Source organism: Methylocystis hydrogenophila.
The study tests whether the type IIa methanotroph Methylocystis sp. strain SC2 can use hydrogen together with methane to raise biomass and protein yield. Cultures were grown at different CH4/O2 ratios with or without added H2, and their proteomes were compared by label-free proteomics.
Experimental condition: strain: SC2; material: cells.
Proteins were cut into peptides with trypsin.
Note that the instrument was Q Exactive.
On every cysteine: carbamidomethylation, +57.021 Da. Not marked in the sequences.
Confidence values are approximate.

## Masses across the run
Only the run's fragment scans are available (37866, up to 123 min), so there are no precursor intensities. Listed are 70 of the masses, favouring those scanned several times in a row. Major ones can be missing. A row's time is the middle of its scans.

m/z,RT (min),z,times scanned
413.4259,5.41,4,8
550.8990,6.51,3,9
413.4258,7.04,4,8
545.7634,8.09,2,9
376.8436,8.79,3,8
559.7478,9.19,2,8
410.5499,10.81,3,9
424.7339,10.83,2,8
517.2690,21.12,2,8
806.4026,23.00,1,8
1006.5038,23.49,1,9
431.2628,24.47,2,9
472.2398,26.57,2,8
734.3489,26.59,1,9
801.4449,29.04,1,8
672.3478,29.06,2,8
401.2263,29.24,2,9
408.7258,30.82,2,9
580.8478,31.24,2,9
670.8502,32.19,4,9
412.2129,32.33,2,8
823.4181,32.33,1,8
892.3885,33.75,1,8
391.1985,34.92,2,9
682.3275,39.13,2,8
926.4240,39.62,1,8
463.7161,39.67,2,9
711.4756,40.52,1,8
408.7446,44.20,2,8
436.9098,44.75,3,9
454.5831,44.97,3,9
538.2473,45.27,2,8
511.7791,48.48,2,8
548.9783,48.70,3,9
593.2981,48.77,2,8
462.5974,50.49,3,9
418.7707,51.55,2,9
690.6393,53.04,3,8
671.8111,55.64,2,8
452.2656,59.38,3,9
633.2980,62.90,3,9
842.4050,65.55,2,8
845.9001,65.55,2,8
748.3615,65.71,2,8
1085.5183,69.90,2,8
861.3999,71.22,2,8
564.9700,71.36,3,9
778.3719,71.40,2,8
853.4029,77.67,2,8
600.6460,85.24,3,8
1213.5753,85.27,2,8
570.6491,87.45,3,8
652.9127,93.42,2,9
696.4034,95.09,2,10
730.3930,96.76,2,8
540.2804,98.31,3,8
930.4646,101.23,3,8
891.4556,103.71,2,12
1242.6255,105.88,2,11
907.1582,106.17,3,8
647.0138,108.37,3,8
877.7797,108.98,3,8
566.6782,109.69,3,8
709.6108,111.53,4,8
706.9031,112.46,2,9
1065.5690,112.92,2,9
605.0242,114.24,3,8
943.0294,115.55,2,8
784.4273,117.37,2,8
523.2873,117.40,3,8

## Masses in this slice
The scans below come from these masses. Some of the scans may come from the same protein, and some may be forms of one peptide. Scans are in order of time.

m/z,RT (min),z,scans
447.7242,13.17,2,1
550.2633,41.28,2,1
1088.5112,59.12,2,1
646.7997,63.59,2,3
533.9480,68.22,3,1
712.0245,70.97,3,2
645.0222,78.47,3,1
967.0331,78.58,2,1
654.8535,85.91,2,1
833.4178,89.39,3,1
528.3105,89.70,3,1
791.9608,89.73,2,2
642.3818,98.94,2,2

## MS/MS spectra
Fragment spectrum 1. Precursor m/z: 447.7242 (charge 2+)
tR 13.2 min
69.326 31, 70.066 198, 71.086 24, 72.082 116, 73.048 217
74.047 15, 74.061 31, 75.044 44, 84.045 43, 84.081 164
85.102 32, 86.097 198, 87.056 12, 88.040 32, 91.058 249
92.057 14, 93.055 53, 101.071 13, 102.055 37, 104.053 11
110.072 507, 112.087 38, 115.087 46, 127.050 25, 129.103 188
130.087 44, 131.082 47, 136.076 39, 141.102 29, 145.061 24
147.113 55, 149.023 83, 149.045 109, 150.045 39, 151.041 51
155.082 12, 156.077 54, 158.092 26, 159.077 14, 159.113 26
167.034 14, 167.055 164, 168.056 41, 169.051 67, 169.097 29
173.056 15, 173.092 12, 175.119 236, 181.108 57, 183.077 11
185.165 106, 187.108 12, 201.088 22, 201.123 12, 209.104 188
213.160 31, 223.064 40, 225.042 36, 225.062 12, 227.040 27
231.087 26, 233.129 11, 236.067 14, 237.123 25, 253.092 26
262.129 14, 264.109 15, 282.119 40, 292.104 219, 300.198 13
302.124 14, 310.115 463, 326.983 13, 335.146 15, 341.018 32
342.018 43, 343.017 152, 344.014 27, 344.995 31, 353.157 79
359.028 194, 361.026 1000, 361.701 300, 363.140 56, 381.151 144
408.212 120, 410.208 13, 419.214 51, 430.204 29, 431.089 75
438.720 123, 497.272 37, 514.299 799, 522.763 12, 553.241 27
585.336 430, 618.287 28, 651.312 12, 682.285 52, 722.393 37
Interpreted peaks: nothing assigned
Proposed sequence: no confident match

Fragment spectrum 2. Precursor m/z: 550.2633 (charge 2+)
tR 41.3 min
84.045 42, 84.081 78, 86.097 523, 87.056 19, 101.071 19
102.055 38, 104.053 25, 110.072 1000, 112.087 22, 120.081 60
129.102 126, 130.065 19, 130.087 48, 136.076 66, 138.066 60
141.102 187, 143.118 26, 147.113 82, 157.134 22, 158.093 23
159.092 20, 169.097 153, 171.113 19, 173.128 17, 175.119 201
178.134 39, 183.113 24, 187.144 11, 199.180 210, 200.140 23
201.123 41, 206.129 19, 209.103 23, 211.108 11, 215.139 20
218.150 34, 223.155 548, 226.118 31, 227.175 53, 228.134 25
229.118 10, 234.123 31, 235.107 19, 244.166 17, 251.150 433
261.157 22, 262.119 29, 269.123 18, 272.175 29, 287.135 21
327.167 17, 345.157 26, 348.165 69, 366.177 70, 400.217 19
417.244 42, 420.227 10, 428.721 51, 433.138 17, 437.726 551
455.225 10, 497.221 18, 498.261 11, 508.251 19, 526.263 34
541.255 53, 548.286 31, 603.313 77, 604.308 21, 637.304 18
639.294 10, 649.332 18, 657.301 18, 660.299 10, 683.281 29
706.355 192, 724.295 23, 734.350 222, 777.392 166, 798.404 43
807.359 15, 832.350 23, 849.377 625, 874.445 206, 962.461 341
Interpreted peaks: 175.119 = y1 +R | 417.244 = y3 +LE | 603.313 = y5 +GE | 734.350 = y6 +M | 849.377 = y7 +D | 962.461 = y8 +L | 251.150 = b2 +HL | 366.177 = b3 +D | 497.221 = b4 +M | 683.281 = b6 +GE | 158.093 = y1-NH3 | 287.135 = y2-NH3 | 400.217 = y3-NH3 | 832.350 = y7-NH3 | 348.165 = b3-H2O | 223.155 = a2 | 541.255 = p-H2O^2+ | 201.123 = internal-LD-CO | 229.118 = internal-LD | 433.138 = internal-DMGE | 84.045 = imm E-H2O | 86.097 = imm L/I | 102.055 = imm E | 104.053 = imm M | 110.072 = imm H | 112.087 = imm R-NH3
Proposed sequence: HLDMGELER (99%)
Probable second peptide in the scan: LIPAGTGAAMAK [z=2] - 147.113 = y1 | 218.150 = y2 | 227.175 = b2 | 420.227 = y4 | 548.286 = y6 | 649.332 = y7 | 706.355 = y8 | 777.392 = y9 | 874.445 = y10

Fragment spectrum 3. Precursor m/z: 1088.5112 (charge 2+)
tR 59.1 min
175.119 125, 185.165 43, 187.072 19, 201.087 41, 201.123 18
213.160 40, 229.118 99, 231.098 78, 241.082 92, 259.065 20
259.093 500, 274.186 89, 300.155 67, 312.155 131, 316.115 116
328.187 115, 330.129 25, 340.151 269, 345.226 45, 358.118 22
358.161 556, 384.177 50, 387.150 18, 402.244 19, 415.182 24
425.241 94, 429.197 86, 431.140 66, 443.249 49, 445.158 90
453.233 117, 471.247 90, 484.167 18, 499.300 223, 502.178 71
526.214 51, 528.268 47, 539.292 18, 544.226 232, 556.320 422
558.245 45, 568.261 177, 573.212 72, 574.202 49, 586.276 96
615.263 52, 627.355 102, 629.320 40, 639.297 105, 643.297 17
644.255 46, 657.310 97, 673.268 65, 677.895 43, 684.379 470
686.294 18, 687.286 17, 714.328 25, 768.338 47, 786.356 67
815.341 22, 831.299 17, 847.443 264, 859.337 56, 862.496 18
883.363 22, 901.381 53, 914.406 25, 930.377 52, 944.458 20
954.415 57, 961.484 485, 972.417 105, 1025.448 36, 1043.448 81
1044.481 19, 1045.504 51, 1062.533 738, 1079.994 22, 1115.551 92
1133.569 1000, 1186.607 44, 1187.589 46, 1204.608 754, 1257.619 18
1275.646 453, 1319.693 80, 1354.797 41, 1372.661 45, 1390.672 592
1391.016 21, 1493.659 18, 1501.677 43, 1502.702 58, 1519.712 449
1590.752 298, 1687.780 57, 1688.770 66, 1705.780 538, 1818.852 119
Interpreted peaks: 175.119 = y1 +R | 274.186 = y2 +V | 345.226 = y3 +A | 402.244 = y4 +G | 499.300 = y5 +P | 556.320 = y6 +G | 627.355 = y7 +A | 684.379 = y8 +G | 847.443 = y9 +Y | 961.484 = y10 +N | 1062.533 = y11 +T | 1133.569 = y12 +A | 1204.608 = y13 +A | 1275.646 = y14 +A | 1390.672 = y15 +D | 1519.712 = y16 +E | 1590.752 = y17 +A | 1705.780 = y18 +D | 1818.852 = y19 +I | 259.093 = b2 +EE | 358.161 = b3 +V | 471.247 = b4 +I | 586.276 = b5 +D | 657.310 = b6 +A | 786.356 = b7 +E | 901.381 = b8 +D | 972.417 = b9 +A | 1043.448 = b10 +A | 539.292 = y6-NH3 | 944.458 = y10-NH3 | 1045.504 = y11-NH3 | 1115.551 = y12-H2O | 1186.607 = y13-H2O | 1187.589 = y13-NH3 | 629.320 = y14-H2O^2+ | 1372.661 = y15-H2O | 1687.780 = y18-H2O | 241.082 = b2-H2O | 340.151 = b3-H2O | 453.233 = b4-H2O | 568.261 = b5-H2O | 639.297 = b6-H2O | 768.338 = b7-H2O | 883.363 = b8-H2O | 1025.448 = b10-H2O | 231.098 = a2 | 443.249 = a4 | 1079.994 = p-NH3^2+ | 185.165 = internal-VI-CO | 187.072 = internal-DA | 201.087 = internal-AE | 201.123 = internal-EV-CO | 213.160 = internal-VI | 229.118 = internal-EV | 300.155 = internal-IDA | 316.115 = internal-DAE | 328.187 = internal-VID | 387.150 = internal-AEDA | 429.197 = internal-IDAE | 431.140 = internal-DAED | 1688.770 = y18-H2O 13C
Proposed sequence: EEVIDAEDAAATNYGAGPGAVR (99%)

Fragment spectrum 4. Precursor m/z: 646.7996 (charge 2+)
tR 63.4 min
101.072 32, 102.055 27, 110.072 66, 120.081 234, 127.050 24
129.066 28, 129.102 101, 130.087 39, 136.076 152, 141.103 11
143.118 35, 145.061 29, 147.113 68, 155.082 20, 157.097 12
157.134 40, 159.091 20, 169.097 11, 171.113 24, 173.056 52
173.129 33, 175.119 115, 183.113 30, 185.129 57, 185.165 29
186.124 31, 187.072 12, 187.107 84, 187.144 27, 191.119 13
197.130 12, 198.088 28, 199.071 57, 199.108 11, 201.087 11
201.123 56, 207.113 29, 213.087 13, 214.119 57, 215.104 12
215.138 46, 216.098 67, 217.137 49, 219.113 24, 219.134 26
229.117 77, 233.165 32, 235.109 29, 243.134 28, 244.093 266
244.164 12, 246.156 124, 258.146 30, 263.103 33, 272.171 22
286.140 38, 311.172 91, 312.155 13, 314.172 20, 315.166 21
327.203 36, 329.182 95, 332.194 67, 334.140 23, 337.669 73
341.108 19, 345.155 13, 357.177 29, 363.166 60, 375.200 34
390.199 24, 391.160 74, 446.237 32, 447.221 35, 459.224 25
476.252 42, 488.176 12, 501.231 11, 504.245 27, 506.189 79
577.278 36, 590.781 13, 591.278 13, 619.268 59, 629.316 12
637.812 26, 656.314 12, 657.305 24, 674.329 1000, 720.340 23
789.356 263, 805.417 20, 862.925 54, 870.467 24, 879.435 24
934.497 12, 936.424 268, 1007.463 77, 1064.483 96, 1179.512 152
Interpreted peaks: 175.119 = y1 +R | 246.156 = y2 +A | 375.200 = y3 +E | 446.237 = y4 +A | 577.278 = y5 +M | 674.329 = y6 +P | 337.669 = y6^2+ | 789.356 = y7 +D | 936.424 = y8 +F | 1007.463 = y9 +A | 1064.483 = y10 +G | 1179.512 = y11 +D | 229.117 = b2 +LD | 286.140 = b3 +G | 357.177 = b4 +A | 504.245 = b5 +F | 619.268 = b6 +D | 656.314 = y6-H2O | 657.305 = y6-NH3 | 201.123 = a2 | 258.146 = a3 | 329.182 = a4 | 476.252 = a5 | 591.278 = a6 | 101.072 = internal-GA-CO | 129.066 = internal-GA | 145.061 = internal-DG-CO | 173.056 = internal-DG | 191.119 = internal-AF-CO | 201.087 = internal-AE | 213.087 = internal-DP | 219.113 = internal-AF | 235.109 = internal-FD-CO | 244.093 = internal-DGA | 263.103 = internal-FD | 334.140 = internal-AFD | 391.160 = internal-DGAF | 102.055 = imm E | 120.081 = imm F
Proposed sequence: LDGAFDPMAEAR (99%)

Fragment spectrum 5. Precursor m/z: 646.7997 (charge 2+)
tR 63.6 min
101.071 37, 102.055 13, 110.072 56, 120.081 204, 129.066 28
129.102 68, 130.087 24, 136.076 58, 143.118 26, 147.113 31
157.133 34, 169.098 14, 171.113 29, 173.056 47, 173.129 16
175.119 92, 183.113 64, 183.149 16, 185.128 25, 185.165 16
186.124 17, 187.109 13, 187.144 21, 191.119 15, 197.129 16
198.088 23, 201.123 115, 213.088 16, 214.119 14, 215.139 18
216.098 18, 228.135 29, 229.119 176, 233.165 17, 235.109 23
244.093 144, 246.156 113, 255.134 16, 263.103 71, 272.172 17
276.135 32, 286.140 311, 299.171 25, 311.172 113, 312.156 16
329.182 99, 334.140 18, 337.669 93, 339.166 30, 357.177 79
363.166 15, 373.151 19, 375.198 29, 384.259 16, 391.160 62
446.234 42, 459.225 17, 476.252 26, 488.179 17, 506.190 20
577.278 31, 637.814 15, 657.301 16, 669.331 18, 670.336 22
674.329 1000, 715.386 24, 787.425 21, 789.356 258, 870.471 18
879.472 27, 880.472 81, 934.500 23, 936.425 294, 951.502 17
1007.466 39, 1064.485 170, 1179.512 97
The same precursor as scan 4 and at about the same time. The peaks in common include scan 4's y5, y6, y6^2+, y7, y8, y9, y10 and y11.
Interpreted peaks: 175.119 = y1 +R | 246.156 = y2 +A | 375.198 = y3 +E | 446.234 = y4 +A | 577.278 = y5 +M | 674.329 = y6 +P | 337.669 = y6^2+ | 789.356 = y7 +D | 936.425 = y8 +F | 1007.466 = y9 +A | 1064.485 = y10 +G | 1179.512 = y11 +D | 229.119 = b2 +LD | 286.140 = b3 +G | 357.177 = b4 +A | 657.301 = y6-NH3 | 339.166 = b4-H2O | 201.123 = a2 | 329.182 = a4 | 101.071 = internal-GA-CO | 129.066 = internal-GA | 173.056 = internal-DG | 213.088 = internal-DP | 235.109 = internal-FD-CO | 244.093 = internal-DGA | 263.103 = internal-FD | 276.135 = internal-GAF | 334.140 = internal-AFD | 391.160 = internal-DGAF | 102.055 = imm E | 120.081 = imm F
Proposed sequence: LDGAFDPMAEAR (99%)

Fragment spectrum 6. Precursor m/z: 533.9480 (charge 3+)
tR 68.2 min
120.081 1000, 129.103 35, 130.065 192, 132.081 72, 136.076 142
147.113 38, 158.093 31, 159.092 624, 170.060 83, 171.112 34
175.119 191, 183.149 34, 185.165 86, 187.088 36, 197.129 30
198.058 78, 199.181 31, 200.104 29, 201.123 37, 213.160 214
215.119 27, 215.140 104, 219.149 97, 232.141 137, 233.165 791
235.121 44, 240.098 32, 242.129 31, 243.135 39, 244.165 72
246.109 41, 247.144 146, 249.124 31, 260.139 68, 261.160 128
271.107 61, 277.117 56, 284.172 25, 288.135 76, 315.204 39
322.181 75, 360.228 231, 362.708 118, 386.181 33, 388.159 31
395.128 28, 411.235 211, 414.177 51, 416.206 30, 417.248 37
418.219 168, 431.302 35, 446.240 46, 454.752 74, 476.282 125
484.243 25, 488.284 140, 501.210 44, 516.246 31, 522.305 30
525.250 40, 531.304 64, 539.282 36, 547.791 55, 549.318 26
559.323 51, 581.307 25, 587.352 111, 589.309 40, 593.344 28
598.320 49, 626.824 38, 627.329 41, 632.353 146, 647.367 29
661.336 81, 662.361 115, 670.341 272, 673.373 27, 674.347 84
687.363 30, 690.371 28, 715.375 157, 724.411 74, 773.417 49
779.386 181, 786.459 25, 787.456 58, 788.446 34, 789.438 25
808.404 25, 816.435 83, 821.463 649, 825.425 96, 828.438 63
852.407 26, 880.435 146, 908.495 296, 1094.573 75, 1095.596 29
Interpreted peaks: 175.119 = y1 +R | 417.248 = y3 +LE | 488.284 = y4 +A | 587.352 = y5 +V | 724.411 = y6 +H | 362.708 = y6^2+ | 821.463 = y7 +P | 411.235 = y7^2+ | 908.495 = y8 +S | 454.752 = y8^2+ | 1094.573 = y9 +W | 547.791 = y9^2+ | 598.320 = y10^2+ +T | 626.824 = y11^2+ +G | 670.341 = y12^2+ +S | 261.160 = b2 +FI | 158.093 = y1-NH3 | 446.240 = y8-NH3^2+ | 539.282 = y9-NH3^2+ | 589.309 = y10-H2O^2+ | 661.336 = y12-H2O^2+ | 233.165 = a2 | 171.112 = internal-VA | 201.123 = internal-IS | 215.140 = internal-LE-CO | 235.121 = internal-PH | 243.135 = internal-LE | 246.109 = internal-SGT | 120.081 = imm F | 159.092 = imm W | 627.329 = y11^2+ 13C
Proposed sequence: FISGTWSPHVALER (99%)
Probable second peptide in the scan: WTM(+15.99)TIWGR [z=2] - 232.141 = y2 | 288.135 = b2 | 418.219 = y3 | 531.304 = y4 | 632.353 = y5 | 779.386 = y6 | 880.435 = y7

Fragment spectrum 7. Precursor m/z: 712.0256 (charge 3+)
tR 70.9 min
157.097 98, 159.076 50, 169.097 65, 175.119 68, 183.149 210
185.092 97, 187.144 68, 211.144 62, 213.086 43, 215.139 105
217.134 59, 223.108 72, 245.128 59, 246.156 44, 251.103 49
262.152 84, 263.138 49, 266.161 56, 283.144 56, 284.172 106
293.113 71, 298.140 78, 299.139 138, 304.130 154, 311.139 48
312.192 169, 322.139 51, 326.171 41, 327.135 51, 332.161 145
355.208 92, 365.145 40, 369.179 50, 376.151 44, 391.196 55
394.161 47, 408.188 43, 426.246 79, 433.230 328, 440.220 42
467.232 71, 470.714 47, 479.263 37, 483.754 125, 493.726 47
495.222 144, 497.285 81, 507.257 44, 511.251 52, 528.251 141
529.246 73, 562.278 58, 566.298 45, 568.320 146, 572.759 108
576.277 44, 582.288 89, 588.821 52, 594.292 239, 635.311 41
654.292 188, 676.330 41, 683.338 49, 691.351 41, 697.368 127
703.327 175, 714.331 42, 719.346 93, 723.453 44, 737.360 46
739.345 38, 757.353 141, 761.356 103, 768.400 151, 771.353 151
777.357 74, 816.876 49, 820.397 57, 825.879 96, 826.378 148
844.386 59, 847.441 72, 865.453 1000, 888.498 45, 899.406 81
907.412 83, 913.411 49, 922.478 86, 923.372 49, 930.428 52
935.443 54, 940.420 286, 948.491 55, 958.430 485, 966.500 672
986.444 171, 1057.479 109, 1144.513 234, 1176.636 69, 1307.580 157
Interpreted peaks: 284.172 = y2 +HK | 355.208 = y3 +A | 426.246 = y4 +A | 497.285 = y5 +A | 568.320 = y6 +A | 697.368 = y7 +E | 768.400 = y8 +A | 865.453 = y9 +P | 433.230 = y9^2+ | 966.500 = y10 +T | 483.754 = y10^2+ | 1176.636 = y12 +PI | 588.821 = y12^2+ | 185.092 = b2 +SP | 332.161 = b3 +F | 495.222 = b4 +Y | 594.292 = b5 +V | 757.353 = b6 +Y | 844.386 = b7 +S | 958.430 = b8 +N | 266.161 = y2-H2O | 847.441 = y9-H2O | 948.491 = y10-H2O | 576.277 = b5-H2O | 739.345 = b6-H2O | 826.378 = b7-H2O | 940.420 = b8-H2O | 157.097 = a2 | 467.232 = a4 | 566.298 = a5 | 169.097 = internal-PA | 183.149 = internal-PI-CO | 187.144 = internal-IT-CO | 211.144 = internal-PI | 215.139 = internal-IT | 217.134 = internal-PF-CO | 223.108 = internal-YS-CO | 245.128 = internal-PF | 251.103 = internal-YS | 263.138 = internal-YV | 283.144 = internal-FY-CO | 298.140 = internal-PAE | 311.139 = internal-FY | 312.192 = internal-PIT | 365.145 = internal-YSN | 369.179 = internal-PAEA | 507.257 = internal-PFYV | 511.251 = internal-PAEAAA
Proposed sequence: SPFYVYSNPITPAEAAAAHK (98%)

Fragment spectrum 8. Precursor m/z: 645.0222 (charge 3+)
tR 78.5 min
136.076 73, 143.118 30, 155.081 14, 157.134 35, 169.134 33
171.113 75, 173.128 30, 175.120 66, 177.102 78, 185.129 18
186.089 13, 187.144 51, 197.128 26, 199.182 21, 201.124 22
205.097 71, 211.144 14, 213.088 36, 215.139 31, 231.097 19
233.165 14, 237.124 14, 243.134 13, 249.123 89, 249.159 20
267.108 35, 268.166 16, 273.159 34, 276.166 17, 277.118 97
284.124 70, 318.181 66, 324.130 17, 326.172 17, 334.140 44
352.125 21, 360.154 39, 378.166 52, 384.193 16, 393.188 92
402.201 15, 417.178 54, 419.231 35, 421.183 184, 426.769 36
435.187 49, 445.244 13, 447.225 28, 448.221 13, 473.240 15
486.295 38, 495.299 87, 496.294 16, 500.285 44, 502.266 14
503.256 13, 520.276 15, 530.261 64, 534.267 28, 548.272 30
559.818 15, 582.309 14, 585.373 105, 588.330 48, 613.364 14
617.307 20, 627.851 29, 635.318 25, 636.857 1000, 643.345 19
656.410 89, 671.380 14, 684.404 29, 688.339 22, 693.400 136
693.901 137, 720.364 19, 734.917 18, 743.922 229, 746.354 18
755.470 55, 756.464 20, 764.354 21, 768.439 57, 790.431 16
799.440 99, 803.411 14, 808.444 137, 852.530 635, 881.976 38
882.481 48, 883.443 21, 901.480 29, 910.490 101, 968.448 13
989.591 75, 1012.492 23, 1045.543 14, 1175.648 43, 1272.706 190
Interpreted peaks: 175.120 = y1 +R | 276.166 = y2 +T | 585.373 = y5 +PLV | 656.410 = y6 +A | 852.530 = y8 +PV | 426.769 = y8^2+ | 989.591 = y9 +H | 495.299 = y9^2+ | 559.818 = y10^2+ +E | 1175.648 = y11 +G | 588.330 = y11^2+ | 1272.706 = y12 +P | 636.857 = y12^2+ | 693.400 = y13^2+ +L | 743.922 = y14^2+ +T | 808.444 = y15^2+ +E | 881.976 = y16^2+ +F | 910.490 = y17^2+ +G | 171.113 = b2 +LG | 318.181 = b3 +F | 447.225 = b4 +E | 548.272 = b5 +T | 486.295 = y9-H2O^2+ | 627.851 = y12-H2O^2+ | 734.917 = y14-H2O^2+ | 799.440 = y15-H2O^2+ | 901.480 = y17-H2O^2+ | 530.261 = b5-H2O | 643.345 = b6-H2O | 143.118 = a2 | 419.231 = a4 | 520.276 = a5 | 155.081 = internal-PG | 169.134 = internal-PV-CO | 173.128 = internal-VT-CO | 177.102 = internal-GF-CO | 187.144 = internal-TL-CO | 197.128 = internal-PV | 201.124 = internal-VT | 205.097 = internal-GF | 211.144 = internal-LP | 213.088 = internal-ET-H2O | 215.139 = internal-TL | 231.097 = internal-ET | 249.123 = internal-FE-CO | 267.108 = internal-EH | 268.166 = internal-LPG | 277.118 = internal-FE | 284.124 = internal-PGE | 324.130 = internal-GEH | 334.140 = internal-GFE | 360.154 = internal-FET-H2O | 378.166 = internal-FET | 421.183 = internal-PGEH | 435.187 = internal-GFET | 617.307 = internal-PGEHPV | 693.901 = y13^2+ 13C | 882.481 = y16^2+ 13C
Proposed sequence: LGFETLPGEHPVAPLVTR (99%)

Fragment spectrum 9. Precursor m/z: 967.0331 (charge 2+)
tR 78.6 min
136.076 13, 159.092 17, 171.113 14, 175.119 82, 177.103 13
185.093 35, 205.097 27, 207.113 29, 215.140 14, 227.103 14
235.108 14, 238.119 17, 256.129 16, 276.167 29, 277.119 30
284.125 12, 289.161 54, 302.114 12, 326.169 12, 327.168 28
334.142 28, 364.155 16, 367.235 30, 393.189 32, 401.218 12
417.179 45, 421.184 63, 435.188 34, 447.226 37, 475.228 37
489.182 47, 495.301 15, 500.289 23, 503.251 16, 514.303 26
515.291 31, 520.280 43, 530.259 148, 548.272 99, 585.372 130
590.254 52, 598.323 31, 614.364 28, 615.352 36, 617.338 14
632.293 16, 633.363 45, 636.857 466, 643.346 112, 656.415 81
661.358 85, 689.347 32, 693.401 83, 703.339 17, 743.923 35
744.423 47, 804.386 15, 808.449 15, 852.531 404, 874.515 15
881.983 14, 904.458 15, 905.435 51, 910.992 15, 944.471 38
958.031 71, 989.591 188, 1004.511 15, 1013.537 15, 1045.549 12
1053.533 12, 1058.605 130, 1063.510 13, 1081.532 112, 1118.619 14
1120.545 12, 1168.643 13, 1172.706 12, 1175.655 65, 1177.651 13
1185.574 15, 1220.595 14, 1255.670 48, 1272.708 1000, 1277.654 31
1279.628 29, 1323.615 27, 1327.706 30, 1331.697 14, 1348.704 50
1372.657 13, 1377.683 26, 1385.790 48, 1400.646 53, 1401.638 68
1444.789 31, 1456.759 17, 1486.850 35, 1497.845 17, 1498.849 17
Same neutral mass as scan 8, in a different charge state and at about the same time. Shared peaks include scan 8's y9^2+, y11, y12, y12^2+, y13^2+, y14^2+, y15^2+ and y16^2+.
Interpreted peaks: 175.119 = y1 +R | 276.167 = y2 +T | 585.372 = y5 +PLV | 656.415 = y6 +A | 852.531 = y8 +PV | 989.591 = y9 +H | 495.301 = y9^2+ | 1175.655 = y11 +GE | 1272.708 = y12 +P | 636.857 = y12^2+ | 1385.790 = y13 +L | 693.401 = y13^2+ | 1486.850 = y14 +T | 743.923 = y14^2+ | 808.449 = y15^2+ +E | 881.983 = y16^2+ +F | 171.113 = b2 +LG | 447.226 = b4 +FE | 548.272 = b5 +T | 661.358 = b6 +L | 944.471 = b9 +PGE | 1081.532 = b10 +H | 1277.654 = b12 +PV | 1348.704 = b13 +A | 1255.670 = y12-NH3 | 530.259 = b5-H2O | 643.346 = b6-H2O | 520.280 = a5 | 633.363 = a6 | 1053.533 = a10 | 958.031 = p-H2O^2+ | 177.103 = internal-GF-CO | 205.097 = internal-GF | 215.140 = internal-TL | 277.119 = internal-FE | 284.125 = internal-PGE | 334.142 = internal-GFE | 421.184 = internal-PGEH | 435.188 = internal-GFET | 744.423 = y14^2+ 13C
Proposed sequence: LGFETLPGEHPVAPLVTR (99%)

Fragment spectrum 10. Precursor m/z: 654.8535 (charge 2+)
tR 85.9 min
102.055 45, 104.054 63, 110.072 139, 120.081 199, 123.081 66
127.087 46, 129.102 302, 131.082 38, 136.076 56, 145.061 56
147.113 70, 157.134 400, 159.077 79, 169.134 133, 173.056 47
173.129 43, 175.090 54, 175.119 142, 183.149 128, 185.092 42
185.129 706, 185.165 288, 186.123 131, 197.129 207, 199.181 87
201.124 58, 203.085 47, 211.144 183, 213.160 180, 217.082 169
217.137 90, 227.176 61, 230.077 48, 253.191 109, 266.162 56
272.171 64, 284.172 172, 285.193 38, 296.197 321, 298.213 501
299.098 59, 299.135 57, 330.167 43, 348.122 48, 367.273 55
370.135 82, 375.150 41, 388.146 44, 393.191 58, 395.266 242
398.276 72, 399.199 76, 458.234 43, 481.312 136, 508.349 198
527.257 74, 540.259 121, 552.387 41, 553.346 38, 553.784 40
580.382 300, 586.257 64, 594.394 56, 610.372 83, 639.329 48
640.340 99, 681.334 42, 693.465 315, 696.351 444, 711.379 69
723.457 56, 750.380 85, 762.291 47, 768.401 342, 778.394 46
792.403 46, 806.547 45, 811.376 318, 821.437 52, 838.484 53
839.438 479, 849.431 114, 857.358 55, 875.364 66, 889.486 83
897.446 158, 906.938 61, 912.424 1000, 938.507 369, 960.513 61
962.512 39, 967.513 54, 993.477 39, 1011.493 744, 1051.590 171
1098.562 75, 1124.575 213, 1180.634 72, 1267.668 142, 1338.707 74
Interpreted peaks: 175.119 = y1 +R | 393.191 = y3 +SM | 540.259 = y4 +F | 639.329 = y5 +V | 696.351 = y6 +G | 811.376 = y7 +D | 912.424 = y8 +T | 1011.493 = y9 +V | 1124.575 = y10 +I | 185.129 = b2 +AI | 298.213 = b3 +I | 993.477 = y9-H2O | 553.784 = y10-H2O^2+ | 157.134 = a2 | 104.054 = imm M | 120.081 = imm F
Proposed sequence: AIIVTDGVFSMR (99%)
Probable second peptide in the scan: SEMLAAMAAMGVK [z=2] - 147.113 = y1 | 217.082 = b2 | 348.122 = b3 | 778.394 = y8 | 849.431 = y9 | 962.512 = y10

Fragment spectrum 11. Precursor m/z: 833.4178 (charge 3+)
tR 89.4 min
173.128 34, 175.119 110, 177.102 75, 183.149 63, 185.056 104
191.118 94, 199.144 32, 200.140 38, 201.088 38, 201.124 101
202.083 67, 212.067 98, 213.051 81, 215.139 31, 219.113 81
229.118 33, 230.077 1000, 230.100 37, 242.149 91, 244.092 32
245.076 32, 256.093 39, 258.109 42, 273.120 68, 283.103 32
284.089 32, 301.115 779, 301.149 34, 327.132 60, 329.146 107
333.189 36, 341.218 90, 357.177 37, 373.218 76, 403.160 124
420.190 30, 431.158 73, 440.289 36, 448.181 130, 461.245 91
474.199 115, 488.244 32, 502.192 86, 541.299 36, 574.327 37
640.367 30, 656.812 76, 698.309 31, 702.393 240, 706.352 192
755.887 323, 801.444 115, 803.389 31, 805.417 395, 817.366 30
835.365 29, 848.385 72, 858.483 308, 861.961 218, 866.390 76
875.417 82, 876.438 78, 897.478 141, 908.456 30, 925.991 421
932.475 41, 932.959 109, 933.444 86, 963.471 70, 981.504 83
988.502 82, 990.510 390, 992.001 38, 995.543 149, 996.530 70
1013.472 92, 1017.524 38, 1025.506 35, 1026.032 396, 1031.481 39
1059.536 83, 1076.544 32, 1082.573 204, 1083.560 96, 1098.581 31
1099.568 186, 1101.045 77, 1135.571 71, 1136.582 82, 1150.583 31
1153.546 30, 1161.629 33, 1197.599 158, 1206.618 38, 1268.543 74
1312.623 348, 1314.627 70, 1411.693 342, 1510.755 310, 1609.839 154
Interpreted peaks: 175.119 = y1 +R | 333.189 = y3 +TG | 461.245 = y5 +GA | 574.327 = y6 +L | 702.393 = y8 +GA | 858.483 = y10 +GV | 995.543 = y11 +H | 1082.573 = y12 +S | 1197.599 = y13 +D | 1312.623 = y14 +D | 656.812 = y14^2+ | 1411.693 = y15 +V | 706.352 = y15^2+ | 1510.755 = y16 +V | 755.887 = y16^2+ | 1609.839 = y17 +V | 805.417 = y17^2+ | 861.961 = y18^2+ +I | 897.478 = y19^2+ +A | 925.991 = y20^2+ +G | 990.510 = y21^2+ +E | 1026.032 = y22^2+ +A | 1099.568 = y23^2+ +F | 230.077 = b2 +DN | 301.115 = b3 +A | 448.181 = b4 +F | 981.504 = y21-H2O^2+ | 1017.524 = y22-NH3^2+ | 212.067 = b2-H2O | 213.051 = b2-NH3 | 283.103 = b3-H2O | 284.089 = b3-NH3 | 431.158 = b4-NH3 | 502.192 = b5-NH3 | 1153.546 = b25-H2O^2+ | 202.083 = a2 | 273.120 = a3 | 420.190 = a4 | 191.118 = internal-AF-CO | 199.144 = internal-VV | 201.088 = internal-AE | 219.113 = internal-AF | 242.149 = internal-GAI | 258.109 = internal-AEG | 329.146 = internal-AEGA | 341.218 = internal-GAIV
Proposed sequence: DNAFAEGAIVVVDDSHGVGALGATGR (90%)

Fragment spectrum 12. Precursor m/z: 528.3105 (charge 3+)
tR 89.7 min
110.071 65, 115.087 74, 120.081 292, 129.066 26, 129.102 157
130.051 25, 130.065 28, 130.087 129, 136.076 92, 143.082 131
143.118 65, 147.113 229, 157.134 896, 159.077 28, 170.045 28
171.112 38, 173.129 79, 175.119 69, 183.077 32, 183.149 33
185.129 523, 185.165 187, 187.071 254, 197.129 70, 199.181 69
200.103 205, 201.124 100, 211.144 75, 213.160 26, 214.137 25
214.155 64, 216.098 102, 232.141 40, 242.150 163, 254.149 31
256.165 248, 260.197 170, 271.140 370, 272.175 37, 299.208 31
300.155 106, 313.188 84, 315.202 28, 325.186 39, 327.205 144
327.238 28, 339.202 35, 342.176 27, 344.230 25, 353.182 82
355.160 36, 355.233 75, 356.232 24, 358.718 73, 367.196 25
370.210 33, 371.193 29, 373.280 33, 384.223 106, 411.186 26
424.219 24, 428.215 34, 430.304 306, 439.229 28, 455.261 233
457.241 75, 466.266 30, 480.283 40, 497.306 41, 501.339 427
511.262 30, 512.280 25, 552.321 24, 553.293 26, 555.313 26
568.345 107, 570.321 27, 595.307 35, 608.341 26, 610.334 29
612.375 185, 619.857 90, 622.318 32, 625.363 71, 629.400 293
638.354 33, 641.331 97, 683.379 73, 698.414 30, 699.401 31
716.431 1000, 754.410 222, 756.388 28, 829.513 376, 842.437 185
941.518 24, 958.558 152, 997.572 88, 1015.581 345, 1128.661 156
Interpreted peaks: 147.113 = y1 +K | 260.197 = y2 +L | 373.280 = y3 +L | 430.304 = y4 +G | 501.339 = y5 +A | 629.400 = y6 +Q | 315.202 = y6^2+ | 716.431 = y7 +S | 358.718 = y7^2+ | 829.513 = y8 +L | 958.558 = y9 +E | 1015.581 = y10 +G | 1128.661 = y11 +L | 185.129 = b2 +AL | 256.165 = b3 +A | 327.205 = b4 +A | 455.261 = b5 +Q | 568.345 = b6 +L | 625.363 = b7 +G | 754.410 = b8 +E | 129.102 = y1-H2O | 130.087 = y1-NH3 | 612.375 = y6-NH3 | 698.414 = y7-H2O | 699.401 = y7-NH3 | 997.572 = y10-H2O | 619.857 = y12-H2O^2+ | 608.341 = b7-NH3 | 157.134 = a2 | 299.208 = a4 | 115.087 = internal-AA-CO | 129.066 = internal-AG | 143.082 = internal-AA | 143.118 = internal-LG-CO | 159.077 = internal-GE-CO | 171.112 = internal-LG | 173.129 = internal-LS-CO | 187.071 = internal-GE | 200.103 = internal-AQ | 201.124 = internal-LS | 214.155 = internal-QL-CO | 216.098 = internal-SQ | 242.150 = internal-QL | 271.140 = internal-AAQ | 300.155 = internal-LGE | 313.188 = internal-AQL | 355.233 = internal-AGLL | 370.210 = internal-AQLG | 384.223 = internal-LAAQ | 428.215 = internal-QLGE
Proposed sequence: ALAAQLGELSQAGLLK (99%)

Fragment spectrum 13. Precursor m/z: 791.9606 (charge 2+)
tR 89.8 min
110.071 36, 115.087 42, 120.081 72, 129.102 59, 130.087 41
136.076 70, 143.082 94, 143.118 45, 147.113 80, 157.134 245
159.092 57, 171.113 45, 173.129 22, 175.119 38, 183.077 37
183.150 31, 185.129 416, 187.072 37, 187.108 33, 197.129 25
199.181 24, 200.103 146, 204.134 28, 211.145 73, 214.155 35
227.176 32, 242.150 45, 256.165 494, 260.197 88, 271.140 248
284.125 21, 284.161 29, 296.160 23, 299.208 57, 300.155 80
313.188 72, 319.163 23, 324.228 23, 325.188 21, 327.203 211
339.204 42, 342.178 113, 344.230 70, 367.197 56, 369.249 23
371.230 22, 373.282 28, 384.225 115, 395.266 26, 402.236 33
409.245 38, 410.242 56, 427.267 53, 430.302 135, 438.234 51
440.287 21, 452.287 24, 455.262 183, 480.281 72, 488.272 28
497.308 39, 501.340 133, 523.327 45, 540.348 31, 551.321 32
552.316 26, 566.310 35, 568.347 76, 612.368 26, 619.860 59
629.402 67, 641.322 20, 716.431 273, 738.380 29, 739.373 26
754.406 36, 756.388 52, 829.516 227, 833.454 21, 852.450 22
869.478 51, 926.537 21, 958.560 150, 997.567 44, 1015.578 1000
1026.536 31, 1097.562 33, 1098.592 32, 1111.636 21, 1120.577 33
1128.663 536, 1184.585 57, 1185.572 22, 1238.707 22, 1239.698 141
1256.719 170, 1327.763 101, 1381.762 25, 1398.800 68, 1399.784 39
The same neutral mass as scan 12, in a different charge state and at about the same time. Shared peaks include that scan's y4, y5, y6, y7, y8, y9, y10 and y11.
Interpreted peaks: 147.113 = y1 +K | 260.197 = y2 +L | 373.282 = y3 +L | 430.302 = y4 +G | 501.340 = y5 +A | 629.402 = y6 +Q | 716.431 = y7 +S | 829.516 = y8 +L | 958.560 = y9 +E | 1015.578 = y10 +G | 1128.663 = y11 +L | 1256.719 = y12 +Q | 1327.763 = y13 +A | 1398.800 = y14 +A | 185.129 = b2 +AL | 256.165 = b3 +A | 327.203 = b4 +A | 455.262 = b5 +Q | 568.347 = b6 +L | 754.406 = b8 +GE | 129.102 = y1-H2O | 130.087 = y1-NH3 | 612.368 = y6-NH3 | 997.567 = y10-H2O | 1111.636 = y11-NH3 | 1238.707 = y12-H2O | 1239.698 = y12-NH3 | 619.860 = y12-H2O^2+ | 1381.762 = y14-NH3 | 438.234 = b5-NH3 | 551.321 = b6-NH3 | 157.134 = a2 | 299.208 = a4 | 427.267 = a5 | 540.348 = a6 | 115.087 = internal-AA-CO | 143.082 = internal-AA | 143.118 = internal-LG-CO | 171.113 = internal-LG | 187.072 = internal-GE | 199.181 = internal-LL-CO | 200.103 = internal-AQ | 214.155 = internal-QL-CO | 227.176 = internal-LL | 242.150 = internal-QL | 271.140 = internal-AAQ | 300.155 = internal-LGE | 313.188 = internal-AQL | 384.225 = internal-LAAQ
Proposed sequence: ALAAQLGELSQAGLLK (99%)

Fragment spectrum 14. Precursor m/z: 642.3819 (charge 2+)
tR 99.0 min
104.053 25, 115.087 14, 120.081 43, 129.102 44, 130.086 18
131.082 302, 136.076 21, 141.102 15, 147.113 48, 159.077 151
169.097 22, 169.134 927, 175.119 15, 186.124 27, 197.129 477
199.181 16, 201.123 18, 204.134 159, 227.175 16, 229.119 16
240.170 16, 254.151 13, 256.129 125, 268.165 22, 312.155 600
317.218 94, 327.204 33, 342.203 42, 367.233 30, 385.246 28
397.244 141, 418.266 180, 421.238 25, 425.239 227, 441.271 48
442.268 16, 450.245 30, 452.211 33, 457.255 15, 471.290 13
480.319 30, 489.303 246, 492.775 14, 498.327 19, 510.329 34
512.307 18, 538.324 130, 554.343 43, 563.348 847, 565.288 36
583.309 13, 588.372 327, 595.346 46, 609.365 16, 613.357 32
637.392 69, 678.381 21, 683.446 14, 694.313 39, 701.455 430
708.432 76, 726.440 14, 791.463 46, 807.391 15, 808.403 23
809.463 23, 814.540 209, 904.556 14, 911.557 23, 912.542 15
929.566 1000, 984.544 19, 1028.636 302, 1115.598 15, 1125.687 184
Interpreted peaks: 147.113 = y1 +K | 204.134 = y2 +G | 317.218 = y3 +L | 418.266 = y4 +T | 489.303 = y5 +A | 588.372 = y6 +V | 701.455 = y7 +L | 814.540 = y8 +I | 929.566 = y9 +D | 1028.636 = y10 +V | 1125.687 = y11 +P | 563.348 = y11^2+ | 159.077 = b2 +SA | 256.129 = b3 +P | 583.309 = b6 +VDI | 129.102 = y1-H2O | 130.086 = y1-NH3 | 186.124 = y2-H2O | 471.290 = y5-H2O | 683.446 = y7-H2O | 911.557 = y9-H2O | 912.542 = y9-NH3 | 554.343 = y11-H2O^2+ | 452.211 = b5-H2O | 678.381 = b7-H2O | 131.082 = a2 | 141.102 = internal-AP-CO | 169.097 = internal-AP | 169.134 = internal-PV-CO | 197.129 = internal-PV | 199.181 = internal-IL-CO | 201.123 = internal-DI-CO | 227.175 = internal-IL | 229.119 = internal-DI | 268.165 = internal-APV | 312.155 = internal-PVD | 342.203 = internal-DIL | 385.246 = internal-LVAT | 425.239 = internal-PVDI | 441.271 = internal-VDIL | 538.324 = internal-PVDIL | 637.392 = internal-PVDILV
Proposed sequence: SAPVDILVATLGK (99%)

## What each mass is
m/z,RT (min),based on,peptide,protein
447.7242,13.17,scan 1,unassigned,-
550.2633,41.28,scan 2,HLDMGELER,Aminotransferase class I/II-fold pyridoxal phosphate-dependent enzyme (A0A3G8MAV5)
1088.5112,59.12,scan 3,EEVIDAEDAAATNYGAGPGAVR,Aminotransferase class I/II-fold pyridoxal phosphate-dependent enzyme (A0A3G8MAV5)
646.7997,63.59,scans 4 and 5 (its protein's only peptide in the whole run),LDGAFDPMAEAR,Preprotein translocase subunit TatA (A0ABX6ECV6) (rests on one peptide)
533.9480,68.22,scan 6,FISGTWSPHVALER,Aminotransferase class I/II-fold pyridoxal phosphate-dependent enzyme (A0A3G8MAV5)
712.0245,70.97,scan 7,SPFYVYSNPITPAEAAAAHK,Aminotransferase class I/II-fold pyridoxal phosphate-dependent enzyme (A0A3G8MAV5)
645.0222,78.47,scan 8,LGFETLPGEHPVAPLVTR,Aminotransferase class I/II-fold pyridoxal phosphate-dependent enzyme (A0A3G8MAV5)
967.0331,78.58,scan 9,LGFETLPGEHPVAPLVTR,Aminotransferase class I/II-fold pyridoxal phosphate-dependent enzyme (A0A3G8MAV5)
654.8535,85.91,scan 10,AIIVTDGVFSMR,Aminotransferase class I/II-fold pyridoxal phosphate-dependent enzyme (A0A3G8MAV5)
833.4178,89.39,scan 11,DNAFAEGAIVVVDDSHGVGALGATGR,a variant or close relative of Aminotransferase class I/II-fold pyridoxal phosphate-dependent enzyme (A0A3G8MAV5)
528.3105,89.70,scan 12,ALAAQLGELSQAGLLK,Aminotransferase class I/II-fold pyridoxal phosphate-dependent enzyme (A0A3G8MAV5)
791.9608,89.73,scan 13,ALAAQLGELSQAGLLK,Aminotransferase class I/II-fold pyridoxal phosphate-dependent enzyme (A0A3G8MAV5)
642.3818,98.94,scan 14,SAPVDILVATLGK,Aminotransferase class I/II-fold pyridoxal phosphate-dependent enzyme (A0A3G8MAV5)

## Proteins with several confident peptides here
- Scans 2, 3, 6, 7, 8, 9, 10, 11, 12, 13 and 14: 9 peptides of Aminotransferase class I/II-fold pyridoxal phosphate-dependent enzyme (EHO51_01605, A0A3G8MAV5, Methylocystis rosea) or of its close relatives.